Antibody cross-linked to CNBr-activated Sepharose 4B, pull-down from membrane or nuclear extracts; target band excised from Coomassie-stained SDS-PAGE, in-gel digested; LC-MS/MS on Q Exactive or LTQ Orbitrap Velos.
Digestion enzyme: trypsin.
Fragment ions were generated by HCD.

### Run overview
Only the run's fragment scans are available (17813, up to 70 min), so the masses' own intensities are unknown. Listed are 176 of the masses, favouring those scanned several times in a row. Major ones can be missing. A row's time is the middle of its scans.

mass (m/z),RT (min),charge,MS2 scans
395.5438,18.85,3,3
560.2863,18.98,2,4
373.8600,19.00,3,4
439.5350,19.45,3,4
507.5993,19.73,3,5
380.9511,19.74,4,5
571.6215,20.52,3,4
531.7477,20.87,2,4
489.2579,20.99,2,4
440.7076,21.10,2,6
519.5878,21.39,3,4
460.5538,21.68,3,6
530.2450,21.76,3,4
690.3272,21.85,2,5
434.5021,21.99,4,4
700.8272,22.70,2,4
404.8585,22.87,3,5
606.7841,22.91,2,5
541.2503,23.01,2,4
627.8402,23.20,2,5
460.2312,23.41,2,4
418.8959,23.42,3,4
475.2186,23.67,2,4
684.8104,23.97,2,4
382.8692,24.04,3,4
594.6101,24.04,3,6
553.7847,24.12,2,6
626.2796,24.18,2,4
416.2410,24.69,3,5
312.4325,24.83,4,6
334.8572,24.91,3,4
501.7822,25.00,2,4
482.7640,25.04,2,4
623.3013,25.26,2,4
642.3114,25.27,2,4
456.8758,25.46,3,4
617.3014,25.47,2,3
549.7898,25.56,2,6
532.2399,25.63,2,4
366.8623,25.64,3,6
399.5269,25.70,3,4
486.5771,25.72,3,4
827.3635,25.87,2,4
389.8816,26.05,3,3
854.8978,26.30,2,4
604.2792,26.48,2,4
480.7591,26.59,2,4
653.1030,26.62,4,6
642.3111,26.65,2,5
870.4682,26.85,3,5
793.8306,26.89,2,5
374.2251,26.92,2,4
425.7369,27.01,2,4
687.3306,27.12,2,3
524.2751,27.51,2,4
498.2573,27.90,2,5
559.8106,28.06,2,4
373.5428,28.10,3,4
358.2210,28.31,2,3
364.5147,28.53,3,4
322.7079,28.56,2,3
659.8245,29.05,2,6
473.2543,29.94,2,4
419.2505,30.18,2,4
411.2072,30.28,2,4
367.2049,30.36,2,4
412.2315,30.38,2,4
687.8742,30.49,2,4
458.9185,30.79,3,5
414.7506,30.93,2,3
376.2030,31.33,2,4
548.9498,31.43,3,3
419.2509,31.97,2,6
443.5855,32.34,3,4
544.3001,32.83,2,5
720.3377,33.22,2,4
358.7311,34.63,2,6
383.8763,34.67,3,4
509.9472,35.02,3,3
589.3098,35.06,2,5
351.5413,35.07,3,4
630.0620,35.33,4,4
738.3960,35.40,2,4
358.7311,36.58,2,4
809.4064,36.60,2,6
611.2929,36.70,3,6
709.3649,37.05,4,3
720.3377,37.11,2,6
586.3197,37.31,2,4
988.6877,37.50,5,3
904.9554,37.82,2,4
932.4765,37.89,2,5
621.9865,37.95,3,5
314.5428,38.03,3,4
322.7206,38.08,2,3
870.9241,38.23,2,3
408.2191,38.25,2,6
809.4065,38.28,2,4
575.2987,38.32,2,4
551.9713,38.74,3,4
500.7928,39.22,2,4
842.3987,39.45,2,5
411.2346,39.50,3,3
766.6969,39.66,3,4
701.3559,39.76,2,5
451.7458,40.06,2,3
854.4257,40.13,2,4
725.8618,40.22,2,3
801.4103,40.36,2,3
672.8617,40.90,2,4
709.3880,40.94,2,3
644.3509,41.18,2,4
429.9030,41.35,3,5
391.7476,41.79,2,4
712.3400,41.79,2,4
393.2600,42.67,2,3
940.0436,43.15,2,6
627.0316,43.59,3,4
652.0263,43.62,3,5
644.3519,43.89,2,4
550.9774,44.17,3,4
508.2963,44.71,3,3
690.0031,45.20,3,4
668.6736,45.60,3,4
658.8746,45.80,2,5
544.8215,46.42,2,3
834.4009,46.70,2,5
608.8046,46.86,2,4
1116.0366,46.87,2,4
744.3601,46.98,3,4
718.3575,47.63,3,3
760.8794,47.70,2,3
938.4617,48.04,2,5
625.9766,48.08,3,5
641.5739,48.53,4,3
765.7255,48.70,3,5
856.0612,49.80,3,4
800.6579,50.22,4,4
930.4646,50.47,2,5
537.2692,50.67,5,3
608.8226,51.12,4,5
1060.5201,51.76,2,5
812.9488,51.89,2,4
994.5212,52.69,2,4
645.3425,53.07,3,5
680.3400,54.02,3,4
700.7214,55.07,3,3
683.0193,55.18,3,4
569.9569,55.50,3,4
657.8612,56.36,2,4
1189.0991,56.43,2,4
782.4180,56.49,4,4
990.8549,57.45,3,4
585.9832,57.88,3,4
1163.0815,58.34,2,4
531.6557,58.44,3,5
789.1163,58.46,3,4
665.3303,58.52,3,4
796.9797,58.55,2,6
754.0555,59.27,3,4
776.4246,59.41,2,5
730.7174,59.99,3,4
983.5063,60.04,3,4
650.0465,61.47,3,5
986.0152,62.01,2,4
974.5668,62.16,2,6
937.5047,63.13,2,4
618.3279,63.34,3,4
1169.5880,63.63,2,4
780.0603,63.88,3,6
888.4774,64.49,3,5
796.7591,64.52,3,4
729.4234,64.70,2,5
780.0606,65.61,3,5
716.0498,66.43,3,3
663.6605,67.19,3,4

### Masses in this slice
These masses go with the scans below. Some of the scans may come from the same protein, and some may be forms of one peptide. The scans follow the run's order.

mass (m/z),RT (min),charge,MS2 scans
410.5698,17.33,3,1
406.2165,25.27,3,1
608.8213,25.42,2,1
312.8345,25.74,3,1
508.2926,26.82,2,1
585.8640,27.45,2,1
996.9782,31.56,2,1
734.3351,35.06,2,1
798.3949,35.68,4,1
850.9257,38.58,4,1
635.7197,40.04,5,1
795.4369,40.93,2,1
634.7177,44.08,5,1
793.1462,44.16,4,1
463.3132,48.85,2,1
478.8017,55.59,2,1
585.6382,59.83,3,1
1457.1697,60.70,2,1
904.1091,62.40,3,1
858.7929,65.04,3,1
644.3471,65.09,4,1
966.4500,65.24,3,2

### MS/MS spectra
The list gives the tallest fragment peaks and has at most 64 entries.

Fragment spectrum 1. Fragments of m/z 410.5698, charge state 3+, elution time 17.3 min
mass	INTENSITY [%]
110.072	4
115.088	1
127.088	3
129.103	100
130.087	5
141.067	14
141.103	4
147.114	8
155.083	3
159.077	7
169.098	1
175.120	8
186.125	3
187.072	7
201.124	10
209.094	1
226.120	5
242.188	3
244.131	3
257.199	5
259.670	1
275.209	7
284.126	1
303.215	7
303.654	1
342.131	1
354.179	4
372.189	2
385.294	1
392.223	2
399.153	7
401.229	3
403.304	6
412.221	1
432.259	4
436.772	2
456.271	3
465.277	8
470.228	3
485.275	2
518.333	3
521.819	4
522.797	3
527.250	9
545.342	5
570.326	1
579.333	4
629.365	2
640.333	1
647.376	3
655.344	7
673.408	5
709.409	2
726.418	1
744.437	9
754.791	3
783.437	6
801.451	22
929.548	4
Explained peaks: y1-H2O = 129.103; y10 = 801.451; y9 = 744.437; y1 = 147.114; y11++ = 465.277; y2 = 275.209; y2-H2O = 257.199; y8 = 673.408; y1-NH3 = 130.087; y6 = 545.342; y11 = 929.548; y10++ = 401.229; a2 = 115.088; b5-NH3 = 412.221
Candidates, best first:
* AASAKGAAGAAGAKK	secure
Protein: Paired mesoderm homeobox protein 2A (PHOX2A, O14813, Homo sapiens)

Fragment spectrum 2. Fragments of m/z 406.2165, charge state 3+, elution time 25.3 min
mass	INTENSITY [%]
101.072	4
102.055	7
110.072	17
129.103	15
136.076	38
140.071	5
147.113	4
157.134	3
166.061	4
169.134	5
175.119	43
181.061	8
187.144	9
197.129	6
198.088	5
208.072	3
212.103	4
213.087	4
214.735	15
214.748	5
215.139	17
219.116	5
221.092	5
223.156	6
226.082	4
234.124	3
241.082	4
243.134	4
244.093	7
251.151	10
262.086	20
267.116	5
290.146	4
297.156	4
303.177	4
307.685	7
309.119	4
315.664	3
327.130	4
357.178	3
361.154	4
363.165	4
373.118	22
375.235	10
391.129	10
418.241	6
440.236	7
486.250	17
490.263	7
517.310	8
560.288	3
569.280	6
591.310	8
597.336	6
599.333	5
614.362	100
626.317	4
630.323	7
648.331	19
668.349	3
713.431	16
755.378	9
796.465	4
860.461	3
Explained peaks: y5 = 614.362; y1 = 175.119; int(ENM[Oxidation]-H2O) = 373.118; a2 = 215.139; y6 = 713.431; int(ENM[Oxidation]) = 391.129; y4 = 517.310; y5++ = 307.685; E immonium = 102.055; y3 = 418.241; y5-NH3 = 597.336; b2 = 243.134; y2 = 290.146; int(NM[Oxidation]V) = 361.154; y7-CH4SO = 796.465; y7 = 860.461; b3 = 357.178
Candidates, best first:
* IENM[Oxidation]VPVKDR	secure
Protein: Cytochrome c oxidase assembly protein COX11, mitochondrial (COX11, Q9Y6N1, Homo sapiens)

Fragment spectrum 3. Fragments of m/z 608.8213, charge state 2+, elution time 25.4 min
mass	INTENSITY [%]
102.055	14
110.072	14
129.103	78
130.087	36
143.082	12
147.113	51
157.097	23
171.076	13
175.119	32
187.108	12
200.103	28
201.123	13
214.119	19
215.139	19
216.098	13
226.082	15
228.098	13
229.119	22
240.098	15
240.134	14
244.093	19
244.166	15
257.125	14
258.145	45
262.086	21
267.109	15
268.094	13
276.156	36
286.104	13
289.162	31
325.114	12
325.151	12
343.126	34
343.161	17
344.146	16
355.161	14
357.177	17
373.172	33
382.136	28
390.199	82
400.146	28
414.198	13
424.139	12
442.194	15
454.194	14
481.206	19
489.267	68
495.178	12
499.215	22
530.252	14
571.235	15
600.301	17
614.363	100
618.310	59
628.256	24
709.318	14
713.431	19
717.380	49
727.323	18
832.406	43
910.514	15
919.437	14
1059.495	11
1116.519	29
The same neutral mass as scan 2, in a different charge state and at about the same time. Recurring here: that scan's b3, y1, y5 and y6.
Explained peaks: y5 = 614.363; y1 = 175.119; a2 = 215.139; y6 = 713.431; b3 = 357.177; prec-NH3++ = 600.301; y8-CH4SO = 910.514; E immonium = 102.055
Candidates, best first:
* IENM[Oxidation]VPVKDR	probable
Protein: Cytochrome c oxidase assembly protein COX11, mitochondrial (COX11, Q9Y6N1, Homo sapiens)

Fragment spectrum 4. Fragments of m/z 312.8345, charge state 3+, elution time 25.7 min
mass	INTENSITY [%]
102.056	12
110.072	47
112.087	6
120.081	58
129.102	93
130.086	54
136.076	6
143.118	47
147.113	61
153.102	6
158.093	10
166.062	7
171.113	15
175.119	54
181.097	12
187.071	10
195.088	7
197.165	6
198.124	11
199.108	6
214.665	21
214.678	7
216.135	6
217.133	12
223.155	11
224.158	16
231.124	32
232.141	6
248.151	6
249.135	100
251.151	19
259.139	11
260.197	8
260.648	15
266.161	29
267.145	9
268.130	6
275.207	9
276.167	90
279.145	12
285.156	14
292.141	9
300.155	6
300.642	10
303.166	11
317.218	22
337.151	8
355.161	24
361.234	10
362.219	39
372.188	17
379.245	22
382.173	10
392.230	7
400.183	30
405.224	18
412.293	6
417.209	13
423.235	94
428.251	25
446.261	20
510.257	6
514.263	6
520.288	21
Explained peaks: y3 = 423.235; y2 = 276.167; F immonium = 120.081; y1 = 175.119; b4-NH3 = 400.183; y4 = 520.288; y3-H2O = 405.224; y4++ = 260.648; b3-H2O = 285.156; b4 = 417.209; y2-NH3 = 259.139; b2-H2O = 198.124; b3 = 303.166; y1-NH3 = 158.093; b5 = 514.263; b2 = 216.135; b2-NH3 = 199.108; R-NH3 immonium = 112.087
Candidates, best first:
* KSSNPFTR	secure
Protein: Cytochrome c oxidase assembly protein COX11, mitochondrial (COX11, Q9Y6N1, Homo sapiens)

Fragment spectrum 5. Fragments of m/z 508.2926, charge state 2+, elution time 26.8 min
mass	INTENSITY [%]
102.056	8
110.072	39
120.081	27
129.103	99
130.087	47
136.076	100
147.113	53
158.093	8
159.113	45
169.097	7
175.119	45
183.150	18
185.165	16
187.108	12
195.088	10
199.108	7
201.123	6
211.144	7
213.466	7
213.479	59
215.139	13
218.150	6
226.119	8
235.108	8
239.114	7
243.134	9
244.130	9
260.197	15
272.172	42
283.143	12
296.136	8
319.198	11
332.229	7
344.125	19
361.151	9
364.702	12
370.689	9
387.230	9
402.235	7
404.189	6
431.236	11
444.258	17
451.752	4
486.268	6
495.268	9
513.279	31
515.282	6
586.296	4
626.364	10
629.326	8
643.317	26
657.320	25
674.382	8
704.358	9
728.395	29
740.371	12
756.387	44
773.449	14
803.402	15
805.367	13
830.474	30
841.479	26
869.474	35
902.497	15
Explained peaks: y1-H2O = 129.103; y1 = 147.113; y1-NH3 = 130.087; b6 = 756.387; b7 = 869.474; a6 = 728.395; a7 = 841.479; b5 = 657.320; y2 = 260.197; y7 = 902.497; y6 = 773.449; a2 = 215.139; y6++ = 387.230; b2 = 243.134; a5 = 629.326; E immonium = 102.056; y7++ = 451.752
Candidates, best first:
* LEEREVLK	probable
Protein: Bifunctional methylenetetrahydrofolate dehydrogenase/cyclohydrolase, mitochondrial (MTHFD2, P13995, Homo sapiens)

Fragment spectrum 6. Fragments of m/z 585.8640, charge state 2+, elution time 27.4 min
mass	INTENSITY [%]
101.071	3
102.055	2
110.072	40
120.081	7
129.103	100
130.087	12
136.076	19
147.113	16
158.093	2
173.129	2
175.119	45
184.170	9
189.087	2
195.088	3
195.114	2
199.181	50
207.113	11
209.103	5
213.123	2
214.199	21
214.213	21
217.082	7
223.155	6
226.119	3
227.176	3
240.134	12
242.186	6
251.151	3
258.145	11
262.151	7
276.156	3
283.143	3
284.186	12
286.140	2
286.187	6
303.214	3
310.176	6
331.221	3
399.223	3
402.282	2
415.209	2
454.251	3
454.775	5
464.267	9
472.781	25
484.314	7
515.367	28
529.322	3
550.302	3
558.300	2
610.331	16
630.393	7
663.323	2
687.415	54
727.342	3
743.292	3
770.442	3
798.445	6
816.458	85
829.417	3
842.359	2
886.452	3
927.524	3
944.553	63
Explained peaks: y7 = 816.458; y8 = 944.553; y6 = 687.415; a2 = 199.181; y1 = 175.119; y4 = 515.367; y8++ = 472.781; int(KE-H2O) = 240.134; int(KE) = 258.145; y8-NH3++ = 464.267; y5 = 630.393; b4 = 484.314; y2-NH3 = 286.187; y7-H2O = 798.445; int(IK) = 242.186; y2 = 303.214; y9++ = 529.322; b2 = 227.176; y8-NH3 = 927.524; y1-NH3 = 158.093; int(GDI) = 286.140; y3 = 402.282; E immonium = 102.055
Candidates, best first:
* LIKEGDIVKR	secure
Protein: ATP synthase F(1) complex subunit alpha, mitochondrial (ATP5F1A, P25705, Homo sapiens)

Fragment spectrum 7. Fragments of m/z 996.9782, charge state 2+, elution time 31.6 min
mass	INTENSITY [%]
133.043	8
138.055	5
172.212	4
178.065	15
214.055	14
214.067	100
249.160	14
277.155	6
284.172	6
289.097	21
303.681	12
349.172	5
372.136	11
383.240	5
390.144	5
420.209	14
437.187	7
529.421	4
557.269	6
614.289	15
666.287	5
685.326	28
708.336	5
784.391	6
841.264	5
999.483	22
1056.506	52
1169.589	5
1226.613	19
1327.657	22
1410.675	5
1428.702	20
Explained peaks: y12 = 1056.506; y7 = 685.326; y11 = 999.483; y15 = 1327.657; int(C[Carbamidomethyl]Q) = 289.097; y16 = 1428.702; y14 = 1226.613; y6 = 614.289; a2 = 249.160; y4 = 420.209; int(C[Carbamidomethyl]QT-H2O) = 372.136; C(cam) immonium = 133.043; b3 = 437.187; y8 = 784.391; y5 = 557.269; b2 = 277.155; y13 = 1169.589; int(C[Carbamidomethyl]QT) = 390.144; y3 = 349.172; b5 = 666.287
Candidates, best first:
* LYC[Carbamidomethyl]QTTGLGGSAVAGHASDK	secure
Protein: Cytochrome c oxidase assembly protein COX11, mitochondrial (COX11, Q9Y6N1, Homo sapiens)

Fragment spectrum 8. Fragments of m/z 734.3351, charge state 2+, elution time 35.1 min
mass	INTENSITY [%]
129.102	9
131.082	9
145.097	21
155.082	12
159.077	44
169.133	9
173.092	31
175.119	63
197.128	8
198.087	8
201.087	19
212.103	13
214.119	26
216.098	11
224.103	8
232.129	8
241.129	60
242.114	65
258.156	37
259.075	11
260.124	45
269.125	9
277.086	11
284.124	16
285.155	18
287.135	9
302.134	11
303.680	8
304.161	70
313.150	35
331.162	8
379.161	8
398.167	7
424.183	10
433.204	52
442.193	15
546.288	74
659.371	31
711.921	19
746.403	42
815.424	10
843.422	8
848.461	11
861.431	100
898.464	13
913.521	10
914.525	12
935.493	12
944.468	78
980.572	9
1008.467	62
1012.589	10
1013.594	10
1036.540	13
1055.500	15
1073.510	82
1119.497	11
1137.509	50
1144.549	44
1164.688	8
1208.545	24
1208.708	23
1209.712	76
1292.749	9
Explained peaks: y7 = 861.431; y9-CH4SO = 1073.510; y8-CH4SO = 944.468; y4 = 546.288; y2 = 304.161; b3-H2O = 242.114; y1 = 175.119; y8 = 1008.467; y3 = 433.204; y9 = 1137.509; b3 = 260.124; y10-CH4SO = 1144.549; b2 = 159.077; y6 = 746.403; b4-H2O = 313.150; y5 = 659.371; int(TA) = 173.092; y10 = 1208.545; int(TA-CO) = 145.097; int(AE) = 201.087; int(TAE-H2O) = 284.124; b5-H2O = 442.193; int(TA-H2O) = 155.082; y9-H2O = 1119.497; int(TAE) = 302.134; int(EM[Oxidation]) = 277.086; int(EM[Oxidation]-H2O) = 259.075; y2-NH3 = 287.135; a2 = 131.082; y7-H2O = 843.422; b4 = 331.162; a3 = 232.129
Candidates, best first:
* TGTAEM[Oxidation]S[Formyl]SILEER	probable
Protein: ATP synthase F(1) complex subunit alpha, mitochondrial (ATP5F1A, P25705, Homo sapiens)

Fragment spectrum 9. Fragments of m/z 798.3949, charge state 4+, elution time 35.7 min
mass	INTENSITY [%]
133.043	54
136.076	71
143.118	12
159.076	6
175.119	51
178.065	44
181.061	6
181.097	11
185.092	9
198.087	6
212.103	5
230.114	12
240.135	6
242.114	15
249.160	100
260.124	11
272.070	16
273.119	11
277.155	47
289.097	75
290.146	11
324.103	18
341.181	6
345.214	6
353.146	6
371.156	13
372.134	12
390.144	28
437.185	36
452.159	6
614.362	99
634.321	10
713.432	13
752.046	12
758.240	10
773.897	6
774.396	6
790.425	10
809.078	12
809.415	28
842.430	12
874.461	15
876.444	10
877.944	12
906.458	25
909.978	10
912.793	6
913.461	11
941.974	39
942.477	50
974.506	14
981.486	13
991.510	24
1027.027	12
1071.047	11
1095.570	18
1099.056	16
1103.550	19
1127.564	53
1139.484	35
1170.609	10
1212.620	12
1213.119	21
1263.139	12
Against scan 3, this peptide measures about 1973.92 Da heavier. Shared peaks include that scan's y1, y5 and y6.
Explained peaks: a2 = 249.160; y5 = 614.362; int(C[Carbamidomethyl]Q) = 289.097; Y immonium = 136.076; C(cam) immonium = 133.043; y22++ = 1127.564; y1 = 175.119; y17++ iso1 = 942.477; b2 = 277.155; y17++ = 941.974; b3 = 437.185; y14++ = 809.415; int(C[Carbamidomethyl]QT) = 390.144; y16++ = 906.458; y18++ = 991.510; y24++ iso1 = 1213.119; y9 = 1103.550; y22-CH4SO++ = 1095.570; int(YC[Carbamidomethyl]) = 324.103; y21++ = 1099.056; int(TTG-H2O) = 242.114; y16-CH4SO++ = 874.461; y8 = 974.506; y6 = 713.432; y19++ = 1027.027; int(C[Carbamidomethyl]QT-H2O) = 372.134; y22+++ = 752.046; int(QT) = 230.114; y24++ = 1212.620; y15++ = 877.944; y25++ = 1263.139; y25+++ = 842.430; int(TTG) = 260.124; y2-NH3 = 273.119; y2 = 290.146; y17-CH4SO++ = 909.978; int(TG) = 159.076; int(YC[Carbamidomethyl]Q) = 452.159; y13++ iso1 = 774.396; y13++ = 773.897; int(QT-H2O) = 212.103
Candidates, best first:
* LYC[Carbamidomethyl]QTTGLGGSAVAGHASDKIENM[Oxidation]VPVKDR	secure
Protein: Cytochrome c oxidase assembly protein COX11, mitochondrial (COX11, Q9Y6N1, Homo sapiens)

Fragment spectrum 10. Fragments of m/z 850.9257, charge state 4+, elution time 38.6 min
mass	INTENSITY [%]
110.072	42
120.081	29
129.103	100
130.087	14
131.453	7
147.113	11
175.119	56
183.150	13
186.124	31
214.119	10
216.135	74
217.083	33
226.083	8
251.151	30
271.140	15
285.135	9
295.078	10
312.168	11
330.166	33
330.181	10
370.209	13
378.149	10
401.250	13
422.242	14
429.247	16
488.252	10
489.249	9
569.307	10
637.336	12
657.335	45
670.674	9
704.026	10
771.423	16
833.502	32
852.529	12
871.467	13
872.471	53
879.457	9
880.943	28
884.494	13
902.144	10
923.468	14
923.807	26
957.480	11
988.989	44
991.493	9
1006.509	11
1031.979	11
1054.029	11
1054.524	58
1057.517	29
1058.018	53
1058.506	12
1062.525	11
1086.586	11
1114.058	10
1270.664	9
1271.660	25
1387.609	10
Explained peaks: b2 = 216.135; y1 = 175.119; y20++ iso1 = 1058.018; y19++ = 988.989; H immonium = 110.072; y20++ = 1057.517; y17++ = 880.943; y26+++ iso1 = 923.807; b4 = 429.247; int(NVG) = 271.140; y26+++ = 923.468; y8 = 884.494; a4 = 401.250; b3-H2O = 312.168; y30+++ = 1062.525; b6-CH4SO = 569.307; b3 = 330.181; y21++ = 1114.058; y28+++ = 991.493; b12-NH3 = 1270.664
Candidates, best first:
* SKNVGM[Oxidation]PIAM[Oxidation]LLHTDGAHERPGGDATVTISHR	probable
Protein: Bifunctional methylenetetrahydrofolate dehydrogenase/cyclohydrolase, mitochondrial (MTHFD2, P13995, Homo sapiens)

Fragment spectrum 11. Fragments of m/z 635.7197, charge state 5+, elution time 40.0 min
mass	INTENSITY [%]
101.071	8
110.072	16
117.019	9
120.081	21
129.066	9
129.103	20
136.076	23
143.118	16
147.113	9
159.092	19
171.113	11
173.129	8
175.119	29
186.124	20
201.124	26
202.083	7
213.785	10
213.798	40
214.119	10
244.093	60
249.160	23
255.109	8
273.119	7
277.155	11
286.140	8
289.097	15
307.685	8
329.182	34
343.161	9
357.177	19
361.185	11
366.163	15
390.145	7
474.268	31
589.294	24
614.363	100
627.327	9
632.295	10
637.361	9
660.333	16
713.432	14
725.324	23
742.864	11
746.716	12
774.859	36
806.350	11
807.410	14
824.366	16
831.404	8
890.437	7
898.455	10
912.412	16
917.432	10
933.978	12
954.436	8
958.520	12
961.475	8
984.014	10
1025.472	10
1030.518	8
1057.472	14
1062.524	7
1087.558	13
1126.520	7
Against scan 9, the neutral mass is about 15.99 Da lighter. Recurring here: that scan's b2, y1, y5 and y6. Shifted by that mass, divided by the ion's charge: that scan's y8 to 958.520, y9 to 1087.558, y16++ to 898.455, y17++ to 933.978, y22+++ to 746.716.
Explained peaks: y5 = 614.363; int(TGLG) = 329.182; y1 = 175.119; Y immonium = 136.076; a2 = 249.160; int(IEN) = 357.177; b7 = 824.366; H immonium = 110.072; y6 = 713.432; y9 = 1087.558; y22+++ = 746.716; y8 = 958.520; y17++ = 933.978; b2 = 277.155; b7-H2O = 806.350; y16++ = 898.455; y5++ = 307.685; Q immonium = 101.071; int(GGS) = 202.083; int(C[Carbamidomethyl]QT) = 390.145; y2-NH3 = 273.119
Candidates, best first:
* LYC[Carbamidomethyl]QTTGLGGSAVAGHASDKIENMVPVKDR	probable
Protein: Cytochrome c oxidase assembly protein COX11, mitochondrial (COX11, Q9Y6N1, Homo sapiens)

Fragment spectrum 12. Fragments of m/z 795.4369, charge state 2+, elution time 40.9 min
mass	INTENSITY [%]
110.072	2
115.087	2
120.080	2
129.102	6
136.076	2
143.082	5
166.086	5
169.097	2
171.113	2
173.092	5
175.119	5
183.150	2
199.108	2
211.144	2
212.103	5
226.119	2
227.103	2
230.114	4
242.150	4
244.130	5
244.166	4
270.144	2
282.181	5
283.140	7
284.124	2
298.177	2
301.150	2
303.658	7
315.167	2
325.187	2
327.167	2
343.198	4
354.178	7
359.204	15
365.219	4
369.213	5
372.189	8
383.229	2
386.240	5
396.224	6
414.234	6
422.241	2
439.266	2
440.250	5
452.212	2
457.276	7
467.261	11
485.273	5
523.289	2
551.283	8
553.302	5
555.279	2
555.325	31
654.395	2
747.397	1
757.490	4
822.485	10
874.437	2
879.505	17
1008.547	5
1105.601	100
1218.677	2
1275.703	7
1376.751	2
Explained peaks: y11 = 1105.601; y5 = 555.325; y9 = 879.505; y3 = 359.204; b6-H2O = 467.261; y8 = 822.485; int(PEGPAV) = 551.283; b5 = 372.189; a6 = 457.276; b5-H2O = 354.178; y13 = 1275.703; y1 = 175.119; int(ATG-H2O) = 212.103; int(AT) = 173.092; int(TGLP) = 369.213; y10 = 1008.547; b6 = 485.273; int(AAT) = 244.130; y11++ = 553.302; b2 = 143.082; int(PAVP) = 365.219; int(ATGL) = 343.198; int(ATG) = 230.114; y6 = 654.395; int(PE) = 227.103; y12 = 1218.677; int(LP) = 211.144; int(PA) = 169.097; int(PE-CO) = 199.108; int(GL) = 171.113; y14 = 1376.751; b4 = 315.167; int(GPA) = 226.119; int(PEG) = 284.124; int(AATG) = 301.150; int(LP-CO) = 183.150; a2 = 115.087; int(PEGPA) = 452.212; int(GPAV) = 325.187
Candidates, best first:
* AAATGLPEGPAVPVPSR	secure
Protein: Zinc transporter ZIP11 (SLC39A11, Q8N1S5, Homo sapiens)

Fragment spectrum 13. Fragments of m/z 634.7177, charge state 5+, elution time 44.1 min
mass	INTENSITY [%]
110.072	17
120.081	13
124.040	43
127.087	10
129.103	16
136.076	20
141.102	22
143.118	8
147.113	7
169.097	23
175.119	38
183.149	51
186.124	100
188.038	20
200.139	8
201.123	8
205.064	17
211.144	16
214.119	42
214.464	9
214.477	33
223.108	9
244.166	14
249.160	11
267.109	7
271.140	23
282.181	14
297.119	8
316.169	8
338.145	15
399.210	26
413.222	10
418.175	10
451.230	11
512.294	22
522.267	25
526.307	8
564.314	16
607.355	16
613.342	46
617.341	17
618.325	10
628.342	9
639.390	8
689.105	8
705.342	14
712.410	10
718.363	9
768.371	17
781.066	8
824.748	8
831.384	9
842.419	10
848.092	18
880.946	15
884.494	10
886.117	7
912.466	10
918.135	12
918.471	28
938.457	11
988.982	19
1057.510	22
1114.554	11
Compared with scan 10, the neutral mass is about 231.12 Da lighter. Shared peaks include scan 10's y1, y8, y17++ and y19++.
Explained peaks: a2 = 186.124; int(PI-CO) = 183.149; y5 = 613.342; b2 = 214.119; y1 = 175.119; y26+++ iso1 = 918.471; y3 = 399.210; b3 = 271.140; b20++ = 1057.510; y4 = 512.294; y19++ = 988.982; y24+++ = 848.092; H immonium = 110.072; int(GM[Oxidation]) = 205.064; int(PI) = 211.144; b6-CH4SO = 564.314; int(AHE) = 338.145; y17++ = 880.946; int(PIA) = 282.181; y26+++ = 918.135; y18++ = 938.457; b5-CH4SO = 451.230; y8 = 884.494; b4 = 418.175; y6 = 712.410; int(PIAM) = 413.222; int(TV) = 201.123; int(PIAML) = 526.307; int(IAM) = 316.169; int(PIAMLL) = 639.390; int(HE) = 267.109
Candidates, best first:
* NVGM[Oxidation]PIAMLLHTDGAHERPGGDATVTISHR	favoured
* NVGMPIAM[Oxidation]LLHTDGAHERPGGDATVTISHR	outside chance
Same sequence; the site is what is uncertain.
Protein: Bifunctional methylenetetrahydrofolate dehydrogenase/cyclohydrolase, mitochondrial (MTHFD2, P13995, Homo sapiens)

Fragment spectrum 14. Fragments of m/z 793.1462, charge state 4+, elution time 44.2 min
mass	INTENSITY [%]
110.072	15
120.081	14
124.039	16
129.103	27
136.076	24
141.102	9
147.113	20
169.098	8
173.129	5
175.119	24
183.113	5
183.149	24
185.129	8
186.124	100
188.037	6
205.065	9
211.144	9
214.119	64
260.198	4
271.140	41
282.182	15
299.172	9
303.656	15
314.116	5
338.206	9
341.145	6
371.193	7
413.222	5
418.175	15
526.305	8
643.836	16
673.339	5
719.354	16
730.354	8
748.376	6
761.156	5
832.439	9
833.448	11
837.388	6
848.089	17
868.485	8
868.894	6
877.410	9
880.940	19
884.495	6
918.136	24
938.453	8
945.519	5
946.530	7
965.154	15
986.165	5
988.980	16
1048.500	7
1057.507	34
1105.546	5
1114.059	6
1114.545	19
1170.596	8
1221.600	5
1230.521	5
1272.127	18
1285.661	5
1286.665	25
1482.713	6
Compared with scan 10, this peptide measures about 231.12 Da lighter. The peaks in common include that scan's y1, y8, y17++, y19++ and y21++.
Explained peaks: a2 = 186.124; b2 = 214.119; b3 = 271.140; b20++ = 1057.507; y1 = 175.119; int(PI-CO) = 183.149; y26+++ = 918.136; y17++ = 880.940; y24+++ = 848.089; y19++ = 988.980; b4 = 418.175; int(PIA) = 282.182; H immonium = 110.072; int(PI) = 211.144; int(GM[Oxidation]) = 205.065; y18++ = 938.453; y22++ = 1170.596; int(PIAML) = 526.305; b20-H2O++ = 1048.500; y8 = 884.495; y21++ = 1114.059; y14++ = 748.376; y21-NH3++ = 1105.546; y28+++ = 986.165; int(PIAM) = 413.222
Candidates, best first:
* NVGM[Oxidation]PIAMLLHTDGAHERPGGDATVTISHR	favoured
* NVGMPIAM[Oxidation]LLHTDGAHERPGGDATVTISHR	outside chance
Same sequence; the site is what is uncertain.
Protein: Bifunctional methylenetetrahydrofolate dehydrogenase/cyclohydrolase, mitochondrial (MTHFD2, P13995, Homo sapiens)
Looks chimeric with: IANPDQLLTQDVEK/2 at m/z 792.42, with y1 = 147.113; b2 = 185.129; b3 = 299.172; y6 = 719.354; y7 = 832.439; y8 = 945.519; y11 = 1285.661

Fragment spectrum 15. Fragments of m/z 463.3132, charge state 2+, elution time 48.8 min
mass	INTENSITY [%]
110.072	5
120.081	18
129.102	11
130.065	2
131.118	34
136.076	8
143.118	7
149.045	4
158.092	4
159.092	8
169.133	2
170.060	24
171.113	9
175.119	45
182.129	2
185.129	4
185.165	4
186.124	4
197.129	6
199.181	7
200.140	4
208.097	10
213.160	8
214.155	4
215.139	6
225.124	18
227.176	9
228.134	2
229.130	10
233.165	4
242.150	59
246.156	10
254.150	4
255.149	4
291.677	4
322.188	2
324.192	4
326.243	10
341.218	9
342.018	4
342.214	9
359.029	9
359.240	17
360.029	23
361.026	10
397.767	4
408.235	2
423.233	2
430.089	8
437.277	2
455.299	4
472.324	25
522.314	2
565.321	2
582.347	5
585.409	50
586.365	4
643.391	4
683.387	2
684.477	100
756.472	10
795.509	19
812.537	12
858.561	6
Explained peaks: y6 = 684.477; b2 = 242.150; y5 = 585.409; y1 = 175.119; y4 = 472.324; y7-NH3 = 795.509; b2-NH3 = 225.124; y3 = 359.240; y7 = 812.537; y2 = 246.156; int(VLL) = 326.243; y2-NH3 = 229.130; b3 = 341.218; y3-NH3 = 342.214; int(LL) = 227.176; int(VL) = 213.160; int(LL-CO) = 199.181; y1-NH3 = 158.092; int(VL-CO) = 185.165; int(QV-CO) = 200.140; a2 = 214.155; b3-NH3 = 324.192; int(LA) = 185.129; y4-NH3 = 455.299; int(QV) = 228.134; b4-NH3 = 437.277
Candidates, best first:
* LQVLLLAR	secure
Protein: Peroxisomal membrane protein 11B (PEX11B, O96011, Homo sapiens)

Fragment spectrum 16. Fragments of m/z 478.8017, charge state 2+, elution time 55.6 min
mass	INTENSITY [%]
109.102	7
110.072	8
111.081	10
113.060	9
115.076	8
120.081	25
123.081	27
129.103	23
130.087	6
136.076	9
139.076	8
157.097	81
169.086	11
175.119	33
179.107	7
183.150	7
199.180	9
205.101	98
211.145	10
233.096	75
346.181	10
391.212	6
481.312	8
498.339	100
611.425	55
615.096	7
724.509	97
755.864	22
Explained peaks: y4 = 498.339; a2 = 205.101; y6 = 724.509; b2 = 233.096; y5 = 611.425; y1 = 175.119; int(LP) = 211.145; b3 = 346.181; y4-NH3 = 481.312; int(LP-CO) = 183.150
Candidates, best first:
* TMLLPLLR	secure
Protein: CDP-diacylglycerol--glycerol-3-phosphate 3-phosphatidyltransferase, mitochondrial (PGS1, Q32NB8, Homo sapiens)

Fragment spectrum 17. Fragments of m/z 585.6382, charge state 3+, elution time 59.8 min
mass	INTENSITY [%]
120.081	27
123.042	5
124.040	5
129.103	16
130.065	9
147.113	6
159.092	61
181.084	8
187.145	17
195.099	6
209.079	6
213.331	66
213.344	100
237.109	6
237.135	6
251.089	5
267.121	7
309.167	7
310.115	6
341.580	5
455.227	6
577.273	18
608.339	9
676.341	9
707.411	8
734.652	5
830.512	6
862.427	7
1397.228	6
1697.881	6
Explained peaks: W immonium = 159.092; F immonium = 120.081; b6 = 577.273; y1-H2O = 129.103; b7 = 676.341; y5 = 608.339; y6 = 707.411; b8 = 862.427; y1 = 147.113; int(HGD) = 310.115; b2 = 237.135
Candidates, best first:
* VHGDPAVWWVSQFVK	secure
Protein: Alpha-(1,6)-fucosyltransferase (FUT8, Q9BYC5, Homo sapiens)

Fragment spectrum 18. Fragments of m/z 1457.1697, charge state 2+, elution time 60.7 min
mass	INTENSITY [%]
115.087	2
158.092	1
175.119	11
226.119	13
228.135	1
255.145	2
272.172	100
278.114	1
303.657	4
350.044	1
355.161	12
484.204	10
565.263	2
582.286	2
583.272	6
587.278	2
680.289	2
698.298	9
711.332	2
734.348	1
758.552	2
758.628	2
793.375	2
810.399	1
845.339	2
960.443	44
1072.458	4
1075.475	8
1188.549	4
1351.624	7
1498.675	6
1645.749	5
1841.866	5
Explained peaks: y2 = 272.172; y8 = 960.443; int(PQ) = 226.119; int(PQE) = 355.161; y1 = 175.119; int(PQEE) = 484.204; int(PQEEVD) = 698.298; y9 = 1075.475; y11 = 1351.624; int(PQEEV) = 583.272; y12 = 1498.675; y15 = 1841.866; y13 = 1645.749; b9 = 1072.458; y10 = 1188.549; b6 = 711.332; b7-NH3 = 793.375; b5-NH3 = 565.263; y5 = 587.278; y2-NH3 = 255.145; b5 = 582.286; b7 = 810.399; y6 = 734.348; b2 = 228.135; y1-NH3 = 158.092
Candidates, best first:
* LNPQEEVDM[Oxidation]PVFFYIDPEFAEDPR	secure
Protein: Cytochrome c oxidase assembly protein COX11, mitochondrial (COX11, Q9Y6N1, Homo sapiens)

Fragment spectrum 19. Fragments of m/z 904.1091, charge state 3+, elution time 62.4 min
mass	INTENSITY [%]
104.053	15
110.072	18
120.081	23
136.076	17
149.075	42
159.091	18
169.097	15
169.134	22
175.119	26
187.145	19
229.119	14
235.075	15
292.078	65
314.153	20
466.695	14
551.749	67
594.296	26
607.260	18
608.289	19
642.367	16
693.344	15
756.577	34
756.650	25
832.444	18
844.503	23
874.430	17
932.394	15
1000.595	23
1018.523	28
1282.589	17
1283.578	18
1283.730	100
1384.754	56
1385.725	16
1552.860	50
Explained peaks: y10 = 1283.730; b2 = 292.078; y13 = 1552.860; y1 = 175.119; y8 = 1000.595; y6 = 844.503; W immonium = 159.091; Y immonium = 136.076; y10++ = 642.367; int(SM[Oxidation]) = 235.075; int(PA) = 169.097; M immonium = 104.053; int(LD) = 229.119
Candidates, best first:
* MC[Carbamidomethyl]LDQYSM[Oxidation]LPATPWGVWEIIKR	probable
Protein: Bifunctional methylenetetrahydrofolate dehydrogenase/cyclohydrolase, mitochondrial (MTHFD2, P13995, Homo sapiens)

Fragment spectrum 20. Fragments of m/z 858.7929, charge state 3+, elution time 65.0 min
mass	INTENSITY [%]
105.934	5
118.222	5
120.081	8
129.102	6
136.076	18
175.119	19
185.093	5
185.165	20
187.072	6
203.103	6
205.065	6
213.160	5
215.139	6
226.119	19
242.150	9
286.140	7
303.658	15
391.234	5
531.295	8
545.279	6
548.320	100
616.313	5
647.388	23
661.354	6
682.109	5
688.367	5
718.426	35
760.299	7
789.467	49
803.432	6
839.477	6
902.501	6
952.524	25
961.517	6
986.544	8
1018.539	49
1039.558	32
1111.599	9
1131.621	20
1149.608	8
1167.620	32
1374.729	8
Explained peaks: y4 = 548.320; y7 = 789.467; y6 = 718.426; y9 = 1039.558; y11 = 1167.620; y8 = 952.524; y5 = 647.388; y1 = 175.119; Y immonium = 136.076; int(VAA) = 242.150; y11-H2O = 1149.608; y4-NH3 = 531.295; int(TL) = 215.139; b9-H2O = 902.501; int(GM[Oxidation]) = 205.065; b8-H2O = 803.432; b2 = 203.103; b6-H2O = 661.354; b2-H2O = 185.093
Candidates, best first:
* TTLTYVAAVAVGM[Oxidation]LGASYAAVPLYR	probable
Protein: Cytochrome c oxidase assembly protein COX11, mitochondrial (COX11, Q9Y6N1, Homo sapiens)

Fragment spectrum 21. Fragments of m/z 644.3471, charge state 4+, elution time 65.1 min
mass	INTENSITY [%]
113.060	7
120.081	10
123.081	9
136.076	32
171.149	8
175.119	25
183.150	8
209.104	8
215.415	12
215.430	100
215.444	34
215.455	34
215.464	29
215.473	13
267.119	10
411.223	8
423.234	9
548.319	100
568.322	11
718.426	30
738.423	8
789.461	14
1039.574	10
The same neutral mass as scan 20, in a different charge state and at about the same time. Shared peaks include scan 20's y1, y4, y6 and y7.
Explained peaks: y4 = 548.319; Y immonium = 136.076; y6 = 718.426; y1 = 175.119; y7 = 789.461
Candidates, best first:
* TTLTYVAAVAVGM[Oxidation]LGASYAAVPLYR	uncertain
Protein: Cytochrome c oxidase assembly protein COX11, mitochondrial (COX11, Q9Y6N1, Homo sapiens), if the peptide is right

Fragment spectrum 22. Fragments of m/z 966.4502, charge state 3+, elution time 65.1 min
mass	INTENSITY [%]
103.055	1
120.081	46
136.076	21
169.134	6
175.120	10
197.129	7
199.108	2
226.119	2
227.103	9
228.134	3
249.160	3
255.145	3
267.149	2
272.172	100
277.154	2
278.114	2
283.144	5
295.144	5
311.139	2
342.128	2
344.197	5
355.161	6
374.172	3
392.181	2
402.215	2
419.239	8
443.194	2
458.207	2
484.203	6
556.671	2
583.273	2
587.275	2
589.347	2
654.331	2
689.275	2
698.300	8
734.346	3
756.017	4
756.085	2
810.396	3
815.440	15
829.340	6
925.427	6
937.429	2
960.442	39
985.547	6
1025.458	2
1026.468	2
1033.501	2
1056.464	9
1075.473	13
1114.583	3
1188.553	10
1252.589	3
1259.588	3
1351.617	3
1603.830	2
Against scan 18, this peptide measures about 16.00 Da lighter. Shared peaks include scan 18's y1, y2, y5, y6, y8, y9, y10 and y11. Moved by the same mass: that scan's b9 to 1056.464.
Explained peaks: y2 = 272.172; F immonium = 120.081; y8 = 960.442; Y immonium = 136.076; y9 = 1075.473; y1 = 175.120; y10 = 1188.553; b9 = 1056.464; int(PE) = 227.103; int(PQEEVD) = 698.300; int(PQE) = 355.161; int(PQEE) = 484.203; b8 = 925.427; int(FF) = 295.144; int(PVF) = 344.197; int(FY-CO) = 283.144; b11 = 1252.589; b2 = 228.134; b7 = 810.396; int(PEF) = 374.172; y6 = 734.346; y2-NH3 = 255.145; int(YI-CO) = 249.160; y11 = 1351.617; int(PQ) = 226.119; int(PE-CO) = 199.108; int(FY) = 311.139; int(FF-CO) = 267.149; int(PEFAED) = 689.275; int(PQEEV) = 583.273; int(YID) = 392.181; y5 = 587.275; int(PVFFY) = 654.331; int(DPE) = 342.128; int(FFY) = 458.207; int(YI) = 277.154; int(VDMP) = 443.194
Candidates, best first:
* LNPQEEVDMPVFFYIDPEFAEDPR	secure
Protein: Cytochrome c oxidase assembly protein COX11, mitochondrial (COX11, Q9Y6N1, Homo sapiens)
Looks chimeric with: VPYPVFESNPEFLYVEGLPEGIPFR/3 at m/z 965.83, with b2 = 197.129; y3 = 419.239; y5 = 589.347; y7 = 815.440; y9 = 985.547; b9 = 1033.501; y10 = 1114.583; b11 = 1259.588

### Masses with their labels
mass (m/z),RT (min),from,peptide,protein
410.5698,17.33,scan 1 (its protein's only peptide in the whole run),AASAKGAAGAAGAKK,PHOX2A (rests on one peptide)
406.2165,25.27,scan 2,IENM[Oxidation]VPVKDR,COX11
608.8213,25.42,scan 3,IENM[Oxidation]VPVKDR,COX11
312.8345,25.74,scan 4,KSSNPFTR,COX11
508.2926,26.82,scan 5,LEEREVLK,MTHFD2
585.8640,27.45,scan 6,LIKEGDIVKR,ATP5F1A
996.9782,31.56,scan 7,LYC[Carbamidomethyl]QTTGLGGSAVAGHASDK,COX11
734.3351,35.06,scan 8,TGTAEM[Oxidation]S[Formyl]SILEER,ATP5F1A
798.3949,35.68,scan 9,LYC[Carbamidomethyl]QTTGLGGSAVAGHASDKIENM[Oxidation]VPVKDR,COX11
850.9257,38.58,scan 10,SKNVGM[Oxidation]PIAM[Oxidation]LLHTDGAHERPGGDATVTISHR,MTHFD2
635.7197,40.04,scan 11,LYC[Carbamidomethyl]QTTGLGGSAVAGHASDKIENMVPVKDR,COX11
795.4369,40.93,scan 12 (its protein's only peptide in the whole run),AAATGLPEGPAVPVPSR,SLC39A11 (rests on one peptide)
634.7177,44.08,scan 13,NVGM[Oxidation]PIAMLLHTDGAHERPGGDATVTISHR (site uncertain),MTHFD2
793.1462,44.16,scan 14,NVGM[Oxidation]PIAMLLHTDGAHERPGGDATVTISHR (site uncertain),MTHFD2
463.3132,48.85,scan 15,LQVLLLAR,PEX11B
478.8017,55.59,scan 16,TMLLPLLR,PGS1
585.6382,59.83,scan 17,VHGDPAVWWVSQFVK,FUT8
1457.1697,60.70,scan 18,LNPQEEVDM[Oxidation]PVFFYIDPEFAEDPR,COX11
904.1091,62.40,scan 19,MC[Carbamidomethyl]LDQYSM[Oxidation]LPATPWGVWEIIKR,MTHFD2
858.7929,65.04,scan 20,TTLTYVAAVAVGM[Oxidation]LGASYAAVPLYR,COX11
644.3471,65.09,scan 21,TTLTYVAAVAVGM[Oxidation]LGASYAAVPLYR (uncertain),"COX11, if the peptide is right"
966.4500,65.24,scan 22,LNPQEEVDMPVFFYIDPEFAEDPR,COX11

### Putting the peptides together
- Scans 2, 3, 4, 7, 9, 11, 18, 20 and 22: 6 peptides of Cytochrome c oxidase assembly protein COX11, mitochondrial (COX11, Q9Y6N1, Homo sapiens). These scans cover residues 75-82, 94-148 and 225-248 of its 276 residues. Scan 21 may belong here too.
- Scans 5, 10, 13, 14 and 19: 4 peptides of Bifunctional methylenetetrahydrofolate dehydrogenase/cyclohydrolase, mitochondrial (MTHFD2, P13995, Homo sapiens). These scans cover residues 165-186, 202-233 and 334-341 of its 350 residues.
- Scans 6 and 8: 2 peptides of ATP synthase F(1) complex subunit alpha, mitochondrial (ATP5F1A, P25705, Homo sapiens). These scans cover residues 46-58 and 124-133 of its 553 residues.